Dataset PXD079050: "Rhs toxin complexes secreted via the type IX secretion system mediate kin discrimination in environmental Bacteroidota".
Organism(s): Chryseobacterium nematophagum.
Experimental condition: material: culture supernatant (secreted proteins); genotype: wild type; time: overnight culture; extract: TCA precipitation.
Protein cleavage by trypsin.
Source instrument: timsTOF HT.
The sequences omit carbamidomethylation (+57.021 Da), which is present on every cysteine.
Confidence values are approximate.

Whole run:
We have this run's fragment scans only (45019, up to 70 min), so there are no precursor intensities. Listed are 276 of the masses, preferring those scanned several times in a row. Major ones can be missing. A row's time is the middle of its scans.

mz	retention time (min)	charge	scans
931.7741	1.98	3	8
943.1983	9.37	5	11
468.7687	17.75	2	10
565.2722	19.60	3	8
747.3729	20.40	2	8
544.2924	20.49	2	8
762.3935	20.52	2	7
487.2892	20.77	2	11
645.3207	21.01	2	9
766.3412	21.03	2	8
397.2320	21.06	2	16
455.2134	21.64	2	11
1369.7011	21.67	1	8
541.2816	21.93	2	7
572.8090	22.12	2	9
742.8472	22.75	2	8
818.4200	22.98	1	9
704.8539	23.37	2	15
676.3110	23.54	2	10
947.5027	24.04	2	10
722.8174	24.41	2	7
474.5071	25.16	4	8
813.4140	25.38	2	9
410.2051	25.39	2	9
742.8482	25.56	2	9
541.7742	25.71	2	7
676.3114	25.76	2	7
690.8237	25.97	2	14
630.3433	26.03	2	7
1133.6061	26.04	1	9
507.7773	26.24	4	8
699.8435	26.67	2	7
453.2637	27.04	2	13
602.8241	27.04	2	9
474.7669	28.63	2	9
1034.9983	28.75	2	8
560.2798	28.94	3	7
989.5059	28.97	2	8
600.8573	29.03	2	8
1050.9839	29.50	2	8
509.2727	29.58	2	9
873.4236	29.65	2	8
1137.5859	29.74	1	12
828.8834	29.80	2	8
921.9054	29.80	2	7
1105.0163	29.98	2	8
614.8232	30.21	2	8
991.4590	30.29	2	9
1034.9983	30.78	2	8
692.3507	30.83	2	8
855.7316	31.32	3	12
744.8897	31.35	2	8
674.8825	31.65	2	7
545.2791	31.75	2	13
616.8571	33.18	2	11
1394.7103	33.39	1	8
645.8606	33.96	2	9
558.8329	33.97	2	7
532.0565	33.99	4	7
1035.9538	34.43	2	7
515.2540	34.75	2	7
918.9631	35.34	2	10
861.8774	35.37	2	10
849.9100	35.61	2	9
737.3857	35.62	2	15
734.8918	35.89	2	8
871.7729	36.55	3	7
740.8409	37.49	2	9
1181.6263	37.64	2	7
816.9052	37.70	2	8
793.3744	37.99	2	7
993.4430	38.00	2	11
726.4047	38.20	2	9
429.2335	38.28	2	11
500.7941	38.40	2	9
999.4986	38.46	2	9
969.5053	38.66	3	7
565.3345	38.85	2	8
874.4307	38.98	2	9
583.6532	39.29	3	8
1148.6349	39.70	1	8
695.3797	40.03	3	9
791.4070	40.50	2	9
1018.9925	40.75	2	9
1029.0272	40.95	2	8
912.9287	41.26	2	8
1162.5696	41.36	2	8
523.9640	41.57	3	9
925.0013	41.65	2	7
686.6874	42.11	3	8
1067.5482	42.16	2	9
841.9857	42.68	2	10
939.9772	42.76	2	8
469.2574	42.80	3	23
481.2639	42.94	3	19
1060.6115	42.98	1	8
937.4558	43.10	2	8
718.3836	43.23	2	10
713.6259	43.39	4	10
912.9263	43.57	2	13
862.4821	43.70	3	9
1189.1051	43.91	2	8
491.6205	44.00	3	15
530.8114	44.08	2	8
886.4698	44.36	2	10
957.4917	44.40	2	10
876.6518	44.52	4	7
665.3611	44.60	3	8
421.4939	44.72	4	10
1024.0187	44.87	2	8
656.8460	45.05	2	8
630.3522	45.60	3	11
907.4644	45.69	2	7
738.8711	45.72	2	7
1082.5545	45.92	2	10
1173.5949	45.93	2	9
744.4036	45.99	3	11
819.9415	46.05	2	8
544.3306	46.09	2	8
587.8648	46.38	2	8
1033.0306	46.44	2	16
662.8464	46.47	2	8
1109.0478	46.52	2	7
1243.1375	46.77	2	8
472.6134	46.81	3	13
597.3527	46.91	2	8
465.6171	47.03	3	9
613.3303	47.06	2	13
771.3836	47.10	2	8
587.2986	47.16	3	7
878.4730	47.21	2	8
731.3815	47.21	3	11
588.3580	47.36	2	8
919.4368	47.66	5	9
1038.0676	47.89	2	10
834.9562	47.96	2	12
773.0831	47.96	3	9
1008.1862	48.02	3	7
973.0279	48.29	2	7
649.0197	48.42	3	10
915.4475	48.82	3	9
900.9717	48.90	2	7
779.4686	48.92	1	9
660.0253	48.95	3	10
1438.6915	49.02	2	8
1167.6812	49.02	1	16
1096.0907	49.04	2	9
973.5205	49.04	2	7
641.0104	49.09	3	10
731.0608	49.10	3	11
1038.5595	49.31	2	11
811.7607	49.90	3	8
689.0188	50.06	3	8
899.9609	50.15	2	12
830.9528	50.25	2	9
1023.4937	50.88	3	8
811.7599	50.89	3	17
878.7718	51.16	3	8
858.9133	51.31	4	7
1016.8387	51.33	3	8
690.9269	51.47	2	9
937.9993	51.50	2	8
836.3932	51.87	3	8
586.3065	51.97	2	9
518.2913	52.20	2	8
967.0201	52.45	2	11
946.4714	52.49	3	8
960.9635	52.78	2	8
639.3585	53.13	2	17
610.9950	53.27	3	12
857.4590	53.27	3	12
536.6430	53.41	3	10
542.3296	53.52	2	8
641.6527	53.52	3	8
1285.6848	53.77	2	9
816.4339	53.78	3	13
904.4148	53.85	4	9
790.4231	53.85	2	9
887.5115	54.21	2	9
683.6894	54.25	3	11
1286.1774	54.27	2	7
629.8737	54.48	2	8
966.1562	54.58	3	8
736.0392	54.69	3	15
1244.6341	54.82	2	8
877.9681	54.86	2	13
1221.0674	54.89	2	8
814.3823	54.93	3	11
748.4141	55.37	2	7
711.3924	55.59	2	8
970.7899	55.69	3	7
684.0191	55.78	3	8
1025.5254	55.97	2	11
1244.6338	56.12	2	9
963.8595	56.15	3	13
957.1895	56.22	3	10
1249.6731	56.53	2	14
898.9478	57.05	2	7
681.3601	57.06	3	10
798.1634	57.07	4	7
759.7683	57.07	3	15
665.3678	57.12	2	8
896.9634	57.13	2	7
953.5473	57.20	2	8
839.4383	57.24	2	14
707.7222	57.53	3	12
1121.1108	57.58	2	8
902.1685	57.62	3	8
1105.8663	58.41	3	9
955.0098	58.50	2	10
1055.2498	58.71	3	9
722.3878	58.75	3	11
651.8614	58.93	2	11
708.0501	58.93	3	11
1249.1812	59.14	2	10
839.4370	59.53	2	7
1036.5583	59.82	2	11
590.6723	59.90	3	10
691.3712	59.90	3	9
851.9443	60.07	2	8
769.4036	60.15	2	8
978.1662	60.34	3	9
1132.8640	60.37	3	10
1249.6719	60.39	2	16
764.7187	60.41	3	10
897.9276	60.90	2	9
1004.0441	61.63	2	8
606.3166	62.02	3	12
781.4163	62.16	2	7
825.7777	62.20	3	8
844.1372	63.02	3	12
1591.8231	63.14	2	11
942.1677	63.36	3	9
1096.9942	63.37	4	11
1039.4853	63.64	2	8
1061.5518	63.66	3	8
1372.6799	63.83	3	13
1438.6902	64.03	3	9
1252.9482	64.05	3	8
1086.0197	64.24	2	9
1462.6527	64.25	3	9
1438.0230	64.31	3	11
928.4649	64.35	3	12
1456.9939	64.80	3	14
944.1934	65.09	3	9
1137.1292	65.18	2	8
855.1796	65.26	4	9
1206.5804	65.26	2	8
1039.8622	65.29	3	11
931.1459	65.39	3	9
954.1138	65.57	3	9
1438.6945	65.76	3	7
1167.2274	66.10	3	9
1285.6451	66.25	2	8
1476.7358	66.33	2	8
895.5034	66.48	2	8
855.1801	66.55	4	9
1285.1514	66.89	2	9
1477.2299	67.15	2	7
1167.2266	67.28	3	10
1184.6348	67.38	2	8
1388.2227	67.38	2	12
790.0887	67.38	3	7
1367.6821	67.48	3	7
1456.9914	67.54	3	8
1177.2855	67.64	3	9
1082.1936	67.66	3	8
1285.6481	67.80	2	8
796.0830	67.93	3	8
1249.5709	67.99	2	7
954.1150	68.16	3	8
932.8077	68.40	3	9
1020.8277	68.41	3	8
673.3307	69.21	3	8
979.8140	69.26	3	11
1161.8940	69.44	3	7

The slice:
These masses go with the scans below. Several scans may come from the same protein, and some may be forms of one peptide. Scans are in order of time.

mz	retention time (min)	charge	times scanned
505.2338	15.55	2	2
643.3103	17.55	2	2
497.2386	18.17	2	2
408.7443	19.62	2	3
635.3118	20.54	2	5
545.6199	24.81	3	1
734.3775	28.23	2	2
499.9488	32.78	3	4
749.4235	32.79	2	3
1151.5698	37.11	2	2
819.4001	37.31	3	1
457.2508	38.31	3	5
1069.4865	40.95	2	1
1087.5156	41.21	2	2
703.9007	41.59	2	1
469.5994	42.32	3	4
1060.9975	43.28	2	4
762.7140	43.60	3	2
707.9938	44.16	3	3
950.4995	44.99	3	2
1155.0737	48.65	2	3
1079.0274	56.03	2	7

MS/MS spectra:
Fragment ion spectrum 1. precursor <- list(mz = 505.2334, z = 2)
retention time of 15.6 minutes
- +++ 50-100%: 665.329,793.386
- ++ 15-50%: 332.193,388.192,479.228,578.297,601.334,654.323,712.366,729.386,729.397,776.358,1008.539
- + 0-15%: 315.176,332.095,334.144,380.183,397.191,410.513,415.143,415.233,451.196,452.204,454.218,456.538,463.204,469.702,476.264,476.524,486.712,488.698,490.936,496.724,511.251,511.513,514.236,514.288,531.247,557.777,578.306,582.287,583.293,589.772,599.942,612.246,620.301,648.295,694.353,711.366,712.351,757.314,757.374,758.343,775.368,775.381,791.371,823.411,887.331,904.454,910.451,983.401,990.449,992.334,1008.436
Potential peptides:
  SEQSVM[+15.9949]GQK | very high
Protein: Outer membrane lipoprotein carrier protein LolA (D1632_06185, A0A3M7LCP9)
Annotation: 332.193 is y3, 479.228 is y4, 578.297 is y5, 665.329 is y6, 793.386 is y7, 415.233 is y4-CH4SO, 601.334 is y6-CH4SO, 729.386 is y7-CH4SO, 775.381 is y7-H2O, 776.358 is y7-NH3, 388.192 is y7-H2O^2+, 415.143 is b4-NH3, 496.724 is p-NH3^2+, 334.144 is int. SVM[+15.9949]

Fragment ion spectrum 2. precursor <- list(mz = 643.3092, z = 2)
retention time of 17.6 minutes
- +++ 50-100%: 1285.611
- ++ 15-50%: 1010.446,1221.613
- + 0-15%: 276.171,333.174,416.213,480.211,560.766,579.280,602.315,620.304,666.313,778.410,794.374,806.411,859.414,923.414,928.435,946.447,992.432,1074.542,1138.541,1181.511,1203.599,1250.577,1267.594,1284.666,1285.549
Potential peptides:
  FKSEQSVM[+15.9949]GQ[+0.9840]K | very high
Protein: Outer membrane lipoprotein carrier protein LolA (D1632_06185, A0A3M7LCP9)
Annotation: 333.174 is y3, 480.211 is y4, 579.280 is y5, 666.313 is y6, 794.374 is y7, 923.414 is y8, 1138.541 is y10, 276.171 is b2, 620.304 is b5, 806.411 is b7, 416.213 is y4-CH4SO, 602.315 is y6-CH4SO, 859.414 is y8-CH4SO, 946.447 is y9-CH4SO, 1074.542 is y10-CH4SO, 560.766 is y10-H2O^2+, 778.410 is a7, 1285.611 is p

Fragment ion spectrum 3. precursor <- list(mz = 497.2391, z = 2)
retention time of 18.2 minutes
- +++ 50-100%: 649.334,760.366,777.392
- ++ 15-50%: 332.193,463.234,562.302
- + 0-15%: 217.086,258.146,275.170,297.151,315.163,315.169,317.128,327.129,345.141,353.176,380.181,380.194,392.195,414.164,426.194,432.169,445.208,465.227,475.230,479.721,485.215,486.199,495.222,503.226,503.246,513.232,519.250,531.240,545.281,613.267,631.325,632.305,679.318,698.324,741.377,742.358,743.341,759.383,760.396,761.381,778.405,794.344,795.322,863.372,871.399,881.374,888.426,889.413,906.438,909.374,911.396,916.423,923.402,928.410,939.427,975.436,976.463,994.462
Relative to scan 1, this peptide measures about 15.99 Da lighter. Shared peaks include scan 1's y3. Shifted by that mass: scan 1's y4 to 463.234, y5 to 562.302, y6 to 649.334, y7 to 777.392.
Potential peptides:
  SEQSVMGQK | very high
Protein: Outer membrane lipoprotein carrier protein LolA (D1632_06185, A0A3M7LCP9)
Annotation: 275.170 is y2, 332.193 is y3, 463.234 is y4, 562.302 is y5, 649.334 is y6, 777.392 is y7, 906.438 is y8, 345.141 is b3, 432.169 is b4, 531.240 is b5, 258.146 is y2-NH3, 315.169 is y3-NH3, 545.281 is y5-NH3, 631.325 is y6-H2O, 632.305 is y6-NH3, 759.383 is y7-H2O, 760.366 is y7-NH3, 380.194 is y7-H2O^2+, 888.426 is y8-H2O, 889.413 is y8-NH3, 445.208 is y8-NH3^2+, 327.129 is b3-H2O, 414.164 is b4-H2O, 513.232 is b5-H2O, 503.246 is a5, 317.128 is int. MGQ

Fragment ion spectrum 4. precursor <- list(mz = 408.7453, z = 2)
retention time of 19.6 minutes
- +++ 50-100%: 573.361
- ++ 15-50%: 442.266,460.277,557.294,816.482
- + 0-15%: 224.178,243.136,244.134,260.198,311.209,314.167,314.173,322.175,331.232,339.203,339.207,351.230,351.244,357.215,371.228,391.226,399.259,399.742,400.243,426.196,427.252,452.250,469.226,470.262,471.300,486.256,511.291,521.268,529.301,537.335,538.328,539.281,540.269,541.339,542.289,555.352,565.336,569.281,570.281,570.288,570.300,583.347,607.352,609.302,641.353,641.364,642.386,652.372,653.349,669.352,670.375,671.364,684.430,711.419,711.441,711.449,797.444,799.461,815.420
Potential peptides:
  DKLEAIK | very high
Protein: Outer membrane lipoprotein carrier protein LolA (D1632_06185, A0A3M7LCP9)
Annotation: 260.198 is y2, 331.232 is y3, 460.277 is y4, 573.361 is y5, 351.230 is y6^2+, 244.134 is b2, 357.215 is b3, 486.256 is b4, 557.294 is b5, 670.375 is b6, 442.266 is y4-H2O, 555.352 is y5-H2O, 684.430 is y6-NH3, 339.203 is b3-H2O, 469.226 is b4-NH3, 539.281 is b5-H2O, 540.269 is b5-NH3, 652.372 is b6-H2O, 653.349 is b6-NH3, 529.301 is a5, 642.386 is a6, 399.742 is p-H2O^2+, 816.482 is p, 243.136 is int. LE, 314.173 is int. LEA, 371.228 is int. KLE

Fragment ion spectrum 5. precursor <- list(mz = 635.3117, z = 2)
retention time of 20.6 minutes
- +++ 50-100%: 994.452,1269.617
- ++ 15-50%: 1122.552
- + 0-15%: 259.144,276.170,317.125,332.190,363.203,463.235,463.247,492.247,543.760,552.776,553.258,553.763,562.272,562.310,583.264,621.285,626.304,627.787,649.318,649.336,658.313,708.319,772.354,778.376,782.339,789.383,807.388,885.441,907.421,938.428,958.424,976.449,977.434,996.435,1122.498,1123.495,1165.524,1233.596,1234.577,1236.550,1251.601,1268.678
Compared with scan 2, the neutral mass is about 16.00 Da lighter. Recurring here: scan 2's b2. Shifted by that mass: that scan's y7 to 778.376, y8 to 907.421, y10 to 1122.552.
Potential peptides:
  FKSEQ[+0.9840]SVMGQK | very high
Protein: Outer membrane lipoprotein carrier protein LolA (D1632_06185, A0A3M7LCP9)
Annotation: 332.190 is y3, 463.235 is y4, 562.310 is y5, 649.336 is y6, 778.376 is y7, 907.421 is y8, 994.452 is y9, 1122.552 is y10, 276.170 is b2, 363.203 is b3, 492.247 is b4, 621.285 is b5, 708.319 is b6, 807.388 is b7, 938.428 is b8, 1123.495 is b10, 976.449 is y9-H2O, 552.776 is y10-H2O^2+, 259.144 is b2-NH3, 789.383 is b7-H2O, 977.434 is b9-H2O, 553.258 is b10-H2O^2+, 626.304 is p-H2O^2+, 1269.617 is p, 317.125 is int. MGQ

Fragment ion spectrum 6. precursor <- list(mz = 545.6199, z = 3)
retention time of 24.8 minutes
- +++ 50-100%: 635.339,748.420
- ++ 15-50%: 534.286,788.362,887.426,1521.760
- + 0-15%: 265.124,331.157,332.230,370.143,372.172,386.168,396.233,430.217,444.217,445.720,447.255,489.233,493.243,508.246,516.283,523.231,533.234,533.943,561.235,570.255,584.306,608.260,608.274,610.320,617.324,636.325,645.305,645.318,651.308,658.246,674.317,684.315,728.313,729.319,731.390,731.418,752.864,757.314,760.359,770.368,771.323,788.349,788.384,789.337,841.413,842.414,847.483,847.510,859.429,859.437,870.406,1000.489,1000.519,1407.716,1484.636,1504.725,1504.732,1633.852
Potential peptides:
  ID[-18.0106]GKDYNVLTSDKGK | low
  IDGKD[-18.0106]YNVLTSDKGK | very low
Protein: Outer membrane lipoprotein carrier protein LolA (D1632_06185, A0A3M7LCP9)
Annotation, taking the likeliest candidate: 332.230 is y3, 447.255 is y4, 534.286 is y5, 635.339 is y6, 748.420 is y7, 847.483 is y8, 1521.760 is y14, 674.317 is b6, 788.362 is b7, 887.426 is b8, 444.217 is b8^2+, 1000.519 is b9, 516.283 is y5-H2O, 617.324 is y6-H2O, 731.390 is y7-NH3, 1407.716 is y13-NH3, 1504.725 is y14-NH3, 752.864 is y14-NH3^2+, 493.243 is b5-H2O, 771.323 is b7-NH3, 386.168 is b7-NH3^2+, 870.406 is b8-NH3, 760.359 is a7, 859.429 is a8

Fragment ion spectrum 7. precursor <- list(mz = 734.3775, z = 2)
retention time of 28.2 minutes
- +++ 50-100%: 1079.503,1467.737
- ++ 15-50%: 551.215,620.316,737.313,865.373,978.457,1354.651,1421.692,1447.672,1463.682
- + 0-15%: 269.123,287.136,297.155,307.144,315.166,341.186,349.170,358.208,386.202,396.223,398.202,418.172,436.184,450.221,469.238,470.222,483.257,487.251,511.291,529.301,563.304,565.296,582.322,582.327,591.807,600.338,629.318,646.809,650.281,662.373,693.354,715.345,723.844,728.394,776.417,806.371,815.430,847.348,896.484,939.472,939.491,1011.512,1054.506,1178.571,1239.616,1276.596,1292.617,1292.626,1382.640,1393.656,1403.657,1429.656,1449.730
Potential peptides:
  IDGKDYNVLTSDK | high
Protein: Outer membrane lipoprotein carrier protein LolA (D1632_06185, A0A3M7LCP9)
Annotation: 349.170 is y3, 450.221 is y4, 563.304 is y5, 662.373 is y6, 776.417 is y7, 939.472 is y8, 1054.506 is y9, 591.807 is y10^2+, 1239.616 is y11, 620.316 is y11^2+, 1354.651 is y12, 806.371 is b7, 396.223 is b4-H2O, 1467.737 is p
Another precursor seems to contribute: ATNVTLQSVDECK (2+, m/z 732.86): 287.136 is b3, 307.144 is y2, 386.202 is b4, 436.184 is y3, 487.251 is b5, 551.215 is y4, 600.338 is b6, 650.281 is y5, 728.394 is b7, 737.313 is y6, 815.430 is b8, 865.373 is y7, 978.457 is y8, 1079.503 is y9, 1178.571 is y10, 1292.617 is y11, 1393.656 is y12

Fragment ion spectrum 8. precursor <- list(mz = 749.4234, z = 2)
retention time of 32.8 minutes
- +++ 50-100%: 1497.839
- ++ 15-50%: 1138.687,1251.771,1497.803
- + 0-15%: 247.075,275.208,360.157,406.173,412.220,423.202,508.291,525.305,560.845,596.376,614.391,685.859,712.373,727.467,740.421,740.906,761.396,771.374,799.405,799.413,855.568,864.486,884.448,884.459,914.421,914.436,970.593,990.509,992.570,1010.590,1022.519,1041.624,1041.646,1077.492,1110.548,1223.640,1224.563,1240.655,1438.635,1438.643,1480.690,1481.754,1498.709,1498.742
Potential peptides:
  MDIPADKIPELKK | very high
Protein: Outer membrane lipoprotein carrier protein LolA (D1632_06185, A0A3M7LCP9)
Annotation: 275.208 is y2, 614.391 is y5, 727.467 is y6, 855.568 is y7, 970.593 is y8, 1041.624 is y9, 1138.687 is y10, 1251.771 is y11, 247.075 is b2, 360.157 is b3, 771.374 is b7, 884.459 is b8, 1110.548 is b10, 1223.640 is b11, 596.376 is y5-H2O, 560.845 is y10-H2O^2+, 740.421 is p-H2O^2+, 740.906 is p-NH3^2+, 1497.839 is p, 412.220 is int. PADK, 525.305 is int. PADKI

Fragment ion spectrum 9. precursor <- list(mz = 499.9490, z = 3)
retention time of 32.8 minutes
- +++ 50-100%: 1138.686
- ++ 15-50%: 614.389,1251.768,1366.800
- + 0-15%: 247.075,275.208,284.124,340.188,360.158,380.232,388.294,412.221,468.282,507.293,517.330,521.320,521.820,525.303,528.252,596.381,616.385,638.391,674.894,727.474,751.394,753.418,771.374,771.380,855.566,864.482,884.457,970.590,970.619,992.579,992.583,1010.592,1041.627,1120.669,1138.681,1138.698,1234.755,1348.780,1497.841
The same neutral mass as scan 8, in a different charge state and at about the same time. Shared peaks include that scan's y2, y5, y6, y7, y8, y9, y10 and y11.
Potential peptides:
  MDIPADKIPELKK | very high
Protein: Outer membrane lipoprotein carrier protein LolA (D1632_06185, A0A3M7LCP9)
Annotation: 275.208 is y2, 388.294 is y3, 517.330 is y4, 614.389 is y5, 727.474 is y6, 855.566 is y7, 970.590 is y8, 1041.627 is y9, 521.320 is y9^2+, 1138.681 is y10, 380.232 is y10^3+, 1251.768 is y11, 1366.800 is y12, 247.075 is b2, 360.158 is b3, 528.252 is b5, 771.374 is b7, 884.457 is b8, 596.381 is y5-H2O, 1120.669 is y10-H2O, 1234.755 is y11-NH3, 1348.780 is y12-H2O, 674.894 is y12-H2O^2+, 1497.841 is p, 284.124 is int. PAD, 340.188 is int. IPE, 412.221 is int. PADK, 468.282 is int. KIPE, 525.303 is int. PADKI, 521.820 is y9^2+ isotope

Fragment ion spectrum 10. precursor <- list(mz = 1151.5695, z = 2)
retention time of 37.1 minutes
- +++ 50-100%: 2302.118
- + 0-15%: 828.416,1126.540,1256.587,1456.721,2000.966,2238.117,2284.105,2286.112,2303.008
Potential peptides:
  TTVTDNTLSLQ[+0.9840]GM[+15.9949]EVSMTTKK | very low
  TTVTDNTLSLQ[+0.9840]GMEVSM[+15.9949]TTKK | very low
Protein: Outer membrane lipoprotein carrier protein LolA (D1632_06185, A0A3M7LCP9), if the peptide is right
Annotation, taking the likeliest candidate: 1256.587 is y11, 1456.721 is y13, 2000.966 is y18, 828.416 is b8-H2O, 2302.118 is p

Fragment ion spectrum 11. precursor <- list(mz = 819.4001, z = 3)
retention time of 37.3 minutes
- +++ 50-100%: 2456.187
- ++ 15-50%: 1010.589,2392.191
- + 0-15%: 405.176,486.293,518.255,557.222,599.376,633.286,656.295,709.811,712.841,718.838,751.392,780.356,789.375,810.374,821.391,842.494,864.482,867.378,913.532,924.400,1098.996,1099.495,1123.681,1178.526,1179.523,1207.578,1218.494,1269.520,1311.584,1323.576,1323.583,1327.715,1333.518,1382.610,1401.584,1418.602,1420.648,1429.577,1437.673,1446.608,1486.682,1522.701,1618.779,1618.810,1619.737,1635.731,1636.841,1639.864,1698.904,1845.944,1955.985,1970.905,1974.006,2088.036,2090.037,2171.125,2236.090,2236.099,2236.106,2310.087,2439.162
Potential peptides:
  GYFDQM[+15.9949]GQKM[+15.9949]DIPADKIPELK | very high
Protein: Outer membrane lipoprotein carrier protein LolA (D1632_06185, A0A3M7LCP9)
Annotation: 486.293 is y4, 599.376 is y5, 842.494 is y7, 913.532 is y8, 1010.589 is y9, 1123.681 is y10, 1698.904 is y15, 1845.944 is y16, 1974.006 is y17, 2236.099 is y19, 1218.494 is b10, 1333.518 is b11, 1446.608 is b12, 1970.905 is b17, 1098.996 is b19^2+, 2310.087 is b20, 1955.985 is y17-H2O, 1269.520 is b11-CH4SO, 1382.610 is b12-CH4SO, 1429.577 is b12-NH3, 1418.602 is a12, 2456.187 is p, 1099.495 is b19^2+ isotope

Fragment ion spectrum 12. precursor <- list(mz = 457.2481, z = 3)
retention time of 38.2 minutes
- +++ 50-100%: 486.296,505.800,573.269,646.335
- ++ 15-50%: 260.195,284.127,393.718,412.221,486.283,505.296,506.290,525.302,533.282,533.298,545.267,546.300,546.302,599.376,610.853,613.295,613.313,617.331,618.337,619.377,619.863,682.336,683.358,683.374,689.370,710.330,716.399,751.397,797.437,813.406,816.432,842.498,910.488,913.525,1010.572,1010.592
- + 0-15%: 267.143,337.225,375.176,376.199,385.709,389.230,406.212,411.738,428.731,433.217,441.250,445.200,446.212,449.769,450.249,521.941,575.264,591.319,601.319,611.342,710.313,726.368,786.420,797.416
Against scan 9, this peptide measures about 128.10 Da lighter. Moved by the same mass: scan 9's y3 to 260.195 (y2 here), y5 to 486.296 (y4 here), y6 to 599.376 (y5 here), y8 to 842.498 (y7 here), y9 to 913.525 (y8 here).
Potential peptides:
  MDIPADKIPELK | very high
Protein: Outer membrane lipoprotein carrier protein LolA (D1632_06185, A0A3M7LCP9)
Annotation: 260.195 is y2, 486.296 is y4, 599.376 is y5, 842.498 is y7, 913.525 is y8, 1010.592 is y9, 505.800 is y9^2+, 619.863 is y11^2+, 610.853 is y11-H2O^2+, 611.342 is y11-NH3^2+, 284.127 is int. PAD, 412.221 is int. PADK, 525.302 is int. PADKI

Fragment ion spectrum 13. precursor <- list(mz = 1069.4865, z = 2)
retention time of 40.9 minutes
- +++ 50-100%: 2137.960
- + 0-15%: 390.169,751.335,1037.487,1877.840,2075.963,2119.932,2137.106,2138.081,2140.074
Potential peptides:
  M[+15.9949]IQ[+0.9840]VFDGEKGYFDQMGQK | low
Protein: Outer membrane lipoprotein carrier protein LolA (D1632_06185, A0A3M7LCP9), if the peptide is right
Annotation: 1877.840 is y16, 390.169 is b3, 751.335 is b6, 1037.487 is p-CH4SO^2+, 2137.960 is p

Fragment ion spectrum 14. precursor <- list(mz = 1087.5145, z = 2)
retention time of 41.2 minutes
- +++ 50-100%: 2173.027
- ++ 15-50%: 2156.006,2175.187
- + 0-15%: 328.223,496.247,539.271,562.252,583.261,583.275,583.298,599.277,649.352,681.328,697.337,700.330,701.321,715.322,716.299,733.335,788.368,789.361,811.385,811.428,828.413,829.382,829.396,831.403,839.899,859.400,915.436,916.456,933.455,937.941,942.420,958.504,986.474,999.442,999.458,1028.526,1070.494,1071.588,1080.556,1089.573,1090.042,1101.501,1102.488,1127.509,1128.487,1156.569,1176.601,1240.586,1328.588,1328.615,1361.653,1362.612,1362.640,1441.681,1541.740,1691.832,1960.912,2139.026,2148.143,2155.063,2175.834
Potential peptides:
  TTVTDNTLSLQ[+0.9840]GMEVSM[+15.9949]TTK | very high
Protein: Outer membrane lipoprotein carrier protein LolA (D1632_06185, A0A3M7LCP9)
Annotation: 496.247 is y4, 583.275 is y5, 811.385 is y7, 942.420 is y8, 999.442 is y9, 1128.487 is y10, 1328.615 is y12, 1441.681 is y13, 986.474 is y18^2+, 733.335 is b7, 933.455 is b9, 715.322 is b7-H2O, 716.299 is b7-NH3, 828.413 is b8-H2O, 829.396 is b8-NH3, 915.436 is b9-H2O, 1028.526 is b10-H2O

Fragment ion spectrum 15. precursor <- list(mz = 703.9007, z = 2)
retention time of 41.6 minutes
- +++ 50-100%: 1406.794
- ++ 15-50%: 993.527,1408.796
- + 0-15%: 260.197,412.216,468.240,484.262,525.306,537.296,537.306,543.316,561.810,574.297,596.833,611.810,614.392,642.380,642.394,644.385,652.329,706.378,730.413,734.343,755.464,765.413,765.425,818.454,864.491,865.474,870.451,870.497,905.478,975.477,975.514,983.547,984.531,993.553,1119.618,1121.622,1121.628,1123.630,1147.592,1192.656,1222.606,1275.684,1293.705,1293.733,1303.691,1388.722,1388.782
Potential peptides:
  LTAKEVIDNYLK | low
  LTAKEVIDNYIK | low
Protein: Outer membrane lipoprotein carrier protein LolA (D1632_06185, A0A3M7LCP9)
Annotation, taking the likeliest candidate: 260.197 is y2, 537.306 is y4, 652.329 is y5, 765.413 is y6, 864.491 is y7, 993.527 is y8, 1121.622 is y9, 1192.656 is y10, 596.833 is y10^2+, 1293.705 is y11, 543.316 is b5, 642.380 is b6, 755.464 is b7, 870.497 is b8, 984.531 is b9, 1147.592 is b10, 574.297 is b10^2+, 975.514 is y8-H2O, 1275.684 is y11-H2O, 525.306 is b5-H2O, 484.262 is b9-NH3^2+, 1406.794 is p

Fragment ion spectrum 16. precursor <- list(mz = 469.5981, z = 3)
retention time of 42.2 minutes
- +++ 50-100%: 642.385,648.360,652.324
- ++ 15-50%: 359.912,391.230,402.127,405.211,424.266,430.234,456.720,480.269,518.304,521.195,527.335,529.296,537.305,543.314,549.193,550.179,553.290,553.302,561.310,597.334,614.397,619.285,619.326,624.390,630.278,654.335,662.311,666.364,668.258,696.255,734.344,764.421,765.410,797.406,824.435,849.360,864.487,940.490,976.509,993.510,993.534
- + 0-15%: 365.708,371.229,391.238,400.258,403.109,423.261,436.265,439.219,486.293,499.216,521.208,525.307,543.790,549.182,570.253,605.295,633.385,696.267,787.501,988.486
Potential peptides:
  LTAKEVIDNYLK | low
  LTAKEVIDNYIK | low
Protein: Outer membrane lipoprotein carrier protein LolA (D1632_06185, A0A3M7LCP9)
Annotation, taking the likeliest candidate: 423.261 is y3, 537.305 is y4, 652.324 is y5, 765.410 is y6, 864.487 is y7, 993.534 is y8, 561.310 is y9^2+, 543.314 is b5, 642.385 is b6, 976.509 is y8-NH3, 525.307 is b5-H2O, 430.234 is int. TAKE

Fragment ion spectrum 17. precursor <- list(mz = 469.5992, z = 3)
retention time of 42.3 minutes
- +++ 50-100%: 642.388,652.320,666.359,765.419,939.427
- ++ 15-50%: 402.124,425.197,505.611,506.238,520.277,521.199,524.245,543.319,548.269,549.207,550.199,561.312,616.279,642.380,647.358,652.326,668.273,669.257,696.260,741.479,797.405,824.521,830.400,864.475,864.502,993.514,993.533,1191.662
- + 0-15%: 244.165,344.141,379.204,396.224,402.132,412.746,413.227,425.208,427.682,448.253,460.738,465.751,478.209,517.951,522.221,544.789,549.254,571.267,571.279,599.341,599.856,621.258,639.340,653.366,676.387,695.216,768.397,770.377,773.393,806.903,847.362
Potential peptides:
  LTAKEVIDNYLK | low
  LTAKEVIDNYIK | low
Protein: Outer membrane lipoprotein carrier protein LolA (D1632_06185, A0A3M7LCP9)
Annotation, taking the likeliest candidate: 652.326 is y5, 765.419 is y6, 864.475 is y7, 993.533 is y8, 561.312 is y9^2+, 647.358 is y11^2+, 543.319 is b5, 642.380 is b6, 520.277 is y4-NH3

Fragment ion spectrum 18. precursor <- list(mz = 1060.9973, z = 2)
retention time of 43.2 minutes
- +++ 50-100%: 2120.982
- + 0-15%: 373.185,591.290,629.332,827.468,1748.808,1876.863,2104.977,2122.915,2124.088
Potential peptides:
  MIQVFDGEKGYFDQMGQK | low
Protein: Outer membrane lipoprotein carrier protein LolA (D1632_06185, A0A3M7LCP9), if the peptide is right
Annotation: 591.290 is y5, 1748.808 is y15, 1876.863 is y16, 373.185 is b3, 2120.982 is p

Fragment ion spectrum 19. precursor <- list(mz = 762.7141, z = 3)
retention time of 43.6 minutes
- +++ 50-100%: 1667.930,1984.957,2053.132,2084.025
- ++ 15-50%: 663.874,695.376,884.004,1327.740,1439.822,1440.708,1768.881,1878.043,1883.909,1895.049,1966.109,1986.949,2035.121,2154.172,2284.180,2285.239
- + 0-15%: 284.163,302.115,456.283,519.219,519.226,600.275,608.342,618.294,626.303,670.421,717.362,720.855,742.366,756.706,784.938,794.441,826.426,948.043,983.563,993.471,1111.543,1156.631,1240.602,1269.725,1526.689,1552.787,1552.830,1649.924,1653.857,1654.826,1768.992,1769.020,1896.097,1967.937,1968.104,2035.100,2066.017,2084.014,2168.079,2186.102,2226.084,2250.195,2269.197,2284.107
Compared with scan 14, the neutral mass is about 112.11 Da heavier. Shifted by that mass: that scan's y4 to 608.342 (y5 here), y5 to 695.376 (y6 here), y9 to 1111.543 (y10 here), y10 to 1240.602 (y11 here), y12 to 1440.708 (y13 here).
Potential peptides:
  TTVTDNTLSLQ[+0.9840]GMEVSMTTKK | very high
Protein: Outer membrane lipoprotein carrier protein LolA (D1632_06185, A0A3M7LCP9)
Annotation: 608.342 is y5, 695.376 is y6, 794.441 is y7, 1111.543 is y10, 1240.602 is y11, 1440.708 is y13, 720.855 is y13^2+, 1654.826 is y15, 1768.881 is y16, 1883.909 is y17, 1984.957 is y18, 2084.025 is y19, 1967.937 is y18-NH3, 2066.017 is y19-H2O, 284.163 is b3-H2O, 756.706 is p-H2O^3+

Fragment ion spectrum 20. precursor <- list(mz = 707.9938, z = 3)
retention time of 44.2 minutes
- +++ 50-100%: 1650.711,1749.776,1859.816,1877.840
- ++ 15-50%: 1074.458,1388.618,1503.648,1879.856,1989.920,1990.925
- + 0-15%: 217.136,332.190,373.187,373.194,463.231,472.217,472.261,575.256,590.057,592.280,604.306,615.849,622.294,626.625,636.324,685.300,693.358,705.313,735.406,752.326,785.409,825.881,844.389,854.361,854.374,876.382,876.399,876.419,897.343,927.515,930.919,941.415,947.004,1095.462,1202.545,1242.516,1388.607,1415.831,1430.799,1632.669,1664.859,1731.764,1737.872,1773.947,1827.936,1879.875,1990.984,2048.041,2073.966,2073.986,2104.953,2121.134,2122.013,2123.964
Potential peptides:
  MIQVFDGEKGYFDQ[+0.9840]MGQK | high
Protein: Outer membrane lipoprotein carrier protein LolA (D1632_06185, A0A3M7LCP9)
Annotation: 332.190 is y3, 463.231 is y4, 592.280 is y5, 854.374 is y7, 1074.458 is y9, 1202.545 is y10, 1388.618 is y12, 1503.648 is y13, 752.326 is y13^2+, 1650.711 is y14, 1749.776 is y15, 1877.840 is y16, 1990.925 is y17, 373.187 is b3, 472.261 is b4, 575.256 is y5-NH3, 1731.764 is y15-H2O, 1859.816 is y16-H2O, 930.919 is y16-NH3^2+, 217.136 is a2

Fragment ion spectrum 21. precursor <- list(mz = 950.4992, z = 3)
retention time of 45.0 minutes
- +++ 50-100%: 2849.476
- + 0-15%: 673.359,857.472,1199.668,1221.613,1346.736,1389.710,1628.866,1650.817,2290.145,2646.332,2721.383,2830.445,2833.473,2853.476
Potential peptides:
  KSQTIDALSYNPANFPTVNVEKIDGK | high
Protein: Outer membrane lipoprotein carrier protein LolA (D1632_06185, A0A3M7LCP9)
Annotation: 1199.668 is y11, 1346.736 is y12, 1628.866 is y15, 2721.383 is y25, 673.359 is b6, 857.472 is b8, 1221.613 is b11, 1389.710 is b13, 1650.817 is b15, 2290.145 is b21, 2646.332 is b24, 2849.476 is p

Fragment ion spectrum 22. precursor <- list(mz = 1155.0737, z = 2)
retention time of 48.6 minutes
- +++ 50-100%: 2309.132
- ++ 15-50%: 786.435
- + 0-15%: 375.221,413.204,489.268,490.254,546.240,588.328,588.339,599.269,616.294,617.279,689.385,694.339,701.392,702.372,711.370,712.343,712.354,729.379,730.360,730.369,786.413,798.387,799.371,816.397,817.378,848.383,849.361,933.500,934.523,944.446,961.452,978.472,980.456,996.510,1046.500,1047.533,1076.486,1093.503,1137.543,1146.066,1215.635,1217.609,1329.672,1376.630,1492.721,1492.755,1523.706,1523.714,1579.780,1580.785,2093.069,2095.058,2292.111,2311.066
Potential peptides:
  SQ[+0.9840]TIDALSYNPANFPTVNVEK | high
Protein: Outer membrane lipoprotein carrier protein LolA (D1632_06185, A0A3M7LCP9)
Annotation: 375.221 is y3, 489.268 is y4, 588.339 is y5, 689.385 is y6, 786.435 is y7, 933.500 is y8, 1047.533 is y9, 1215.635 is y11, 1329.672 is y12, 1492.755 is y13, 1579.780 is y14, 996.510 is y18^2+, 2093.069 is y19, 546.240 is b5, 617.279 is b6, 730.360 is b7, 817.378 is b8, 980.456 is b9, 1376.630 is b13, 1523.706 is b14, 413.204 is b4-H2O, 599.269 is b6-H2O, 712.354 is b7-H2O, 799.371 is b8-H2O, 1076.486 is b10-H2O, 1146.066 is p-H2O^2+, 2309.132 is p, 1580.785 is y14 isotope

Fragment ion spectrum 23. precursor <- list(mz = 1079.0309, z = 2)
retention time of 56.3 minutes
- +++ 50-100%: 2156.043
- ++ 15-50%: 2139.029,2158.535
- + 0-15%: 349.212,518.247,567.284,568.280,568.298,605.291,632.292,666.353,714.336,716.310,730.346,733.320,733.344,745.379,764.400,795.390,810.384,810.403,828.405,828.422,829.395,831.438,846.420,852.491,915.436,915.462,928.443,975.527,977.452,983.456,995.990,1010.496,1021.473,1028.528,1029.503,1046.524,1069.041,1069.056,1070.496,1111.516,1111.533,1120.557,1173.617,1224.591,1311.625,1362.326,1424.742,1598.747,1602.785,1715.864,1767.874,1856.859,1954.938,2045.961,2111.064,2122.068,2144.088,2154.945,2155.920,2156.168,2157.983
Against scan 14, the neutral mass is about 16.97 Da lighter. The peaks in common include that scan's b7. Shifted by that mass: scan 14's y10 to 1111.516, y12 to 1311.625.
Potential peptides:
  TTVTDNTLSLQGMEVSMTTK | very high
Protein: Outer membrane lipoprotein carrier protein LolA (D1632_06185, A0A3M7LCP9)
Annotation: 349.212 is y3, 567.284 is y5, 666.353 is y6, 795.390 is y7, 983.456 is y9, 1111.516 is y10, 1224.591 is y11, 1311.625 is y12, 928.443 is y17^2+, 1954.938 is y18, 518.247 is b5, 632.292 is b6, 733.344 is b7, 846.420 is b8, 1046.524 is b10, 716.310 is b7-NH3, 828.405 is b8-H2O, 829.395 is b8-NH3, 915.436 is b9-H2O, 1028.528 is b10-H2O, 1029.503 is b10-NH3, 1070.496 is p-NH3^2+

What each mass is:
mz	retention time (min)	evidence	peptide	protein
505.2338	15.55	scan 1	SEQSVM[+15.9949]GQK	Outer membrane lipoprotein carrier protein LolA (A0A3M7LCP9)
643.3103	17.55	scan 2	FKSEQSVM[+15.9949]GQ[+0.9840]K	Outer membrane lipoprotein carrier protein LolA (A0A3M7LCP9)
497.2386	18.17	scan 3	SEQSVMGQK	Outer membrane lipoprotein carrier protein LolA (A0A3M7LCP9)
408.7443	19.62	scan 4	DKLEAIK	Outer membrane lipoprotein carrier protein LolA (A0A3M7LCP9)
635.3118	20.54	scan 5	FKSEQ[+0.9840]SVMGQK	Outer membrane lipoprotein carrier protein LolA (A0A3M7LCP9)
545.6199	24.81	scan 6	ID[-18.0106]GKDYNVLTSDKGK (site uncertain)	Outer membrane lipoprotein carrier protein LolA (A0A3M7LCP9)
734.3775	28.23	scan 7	IDGKDYNVLTSDK	Outer membrane lipoprotein carrier protein LolA (A0A3M7LCP9)
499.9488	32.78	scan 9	MDIPADKIPELKK	Outer membrane lipoprotein carrier protein LolA (A0A3M7LCP9)
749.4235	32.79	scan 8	MDIPADKIPELKK	Outer membrane lipoprotein carrier protein LolA (A0A3M7LCP9)
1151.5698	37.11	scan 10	TTVTDNTLSLQ[+0.9840]GM[+15.9949]EVSMTTKK (only a guess)	Outer membrane lipoprotein carrier protein LolA (A0A3M7LCP9), if the peptide is right
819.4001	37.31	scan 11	GYFDQM[+15.9949]GQKM[+15.9949]DIPADKIPELK	Outer membrane lipoprotein carrier protein LolA (A0A3M7LCP9)
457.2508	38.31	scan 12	MDIPADKIPELK	Outer membrane lipoprotein carrier protein LolA (A0A3M7LCP9)
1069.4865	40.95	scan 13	M[+15.9949]IQ[+0.9840]VFDGEKGYFDQMGQK (uncertain)	Outer membrane lipoprotein carrier protein LolA (A0A3M7LCP9), if the peptide is right
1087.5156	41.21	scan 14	TTVTDNTLSLQ[+0.9840]GMEVSM[+15.9949]TTK	Outer membrane lipoprotein carrier protein LolA (A0A3M7LCP9)
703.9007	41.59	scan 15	LTAKEVIDNYLK (I or L uncertain)	Outer membrane lipoprotein carrier protein LolA (A0A3M7LCP9)
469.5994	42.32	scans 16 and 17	LTAKEVIDNYLK (I or L uncertain)	Outer membrane lipoprotein carrier protein LolA (A0A3M7LCP9)
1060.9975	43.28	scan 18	MIQVFDGEKGYFDQMGQK (uncertain)	Outer membrane lipoprotein carrier protein LolA (A0A3M7LCP9), if the peptide is right
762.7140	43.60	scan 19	TTVTDNTLSLQ[+0.9840]GMEVSMTTKK	Outer membrane lipoprotein carrier protein LolA (A0A3M7LCP9)
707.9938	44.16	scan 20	MIQVFDGEKGYFDQ[+0.9840]MGQK	Outer membrane lipoprotein carrier protein LolA (A0A3M7LCP9)
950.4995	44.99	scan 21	KSQTIDALSYNPANFPTVNVEKIDGK	Outer membrane lipoprotein carrier protein LolA (A0A3M7LCP9)
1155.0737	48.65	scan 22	SQ[+0.9840]TIDALSYNPANFPTVNVEK	Outer membrane lipoprotein carrier protein LolA (A0A3M7LCP9)
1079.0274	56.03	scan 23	TTVTDNTLSLQGMEVSMTTK	Outer membrane lipoprotein carrier protein LolA (A0A3M7LCP9)

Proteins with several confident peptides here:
- Scans 1, 2, 3, 4, 5, 6, 7, 8, 9, 11, 12, 14, 15, 16, 17, 19, 20, 21, 22 and 23: 14 peptides of Outer membrane lipoprotein carrier protein LolA (D1632_06185, A0A3M7LCP9). These scans cover residues 36-47, 53-80 and 85-162 of its 227 residues. Scans 10, 13 and 18 may belong here too.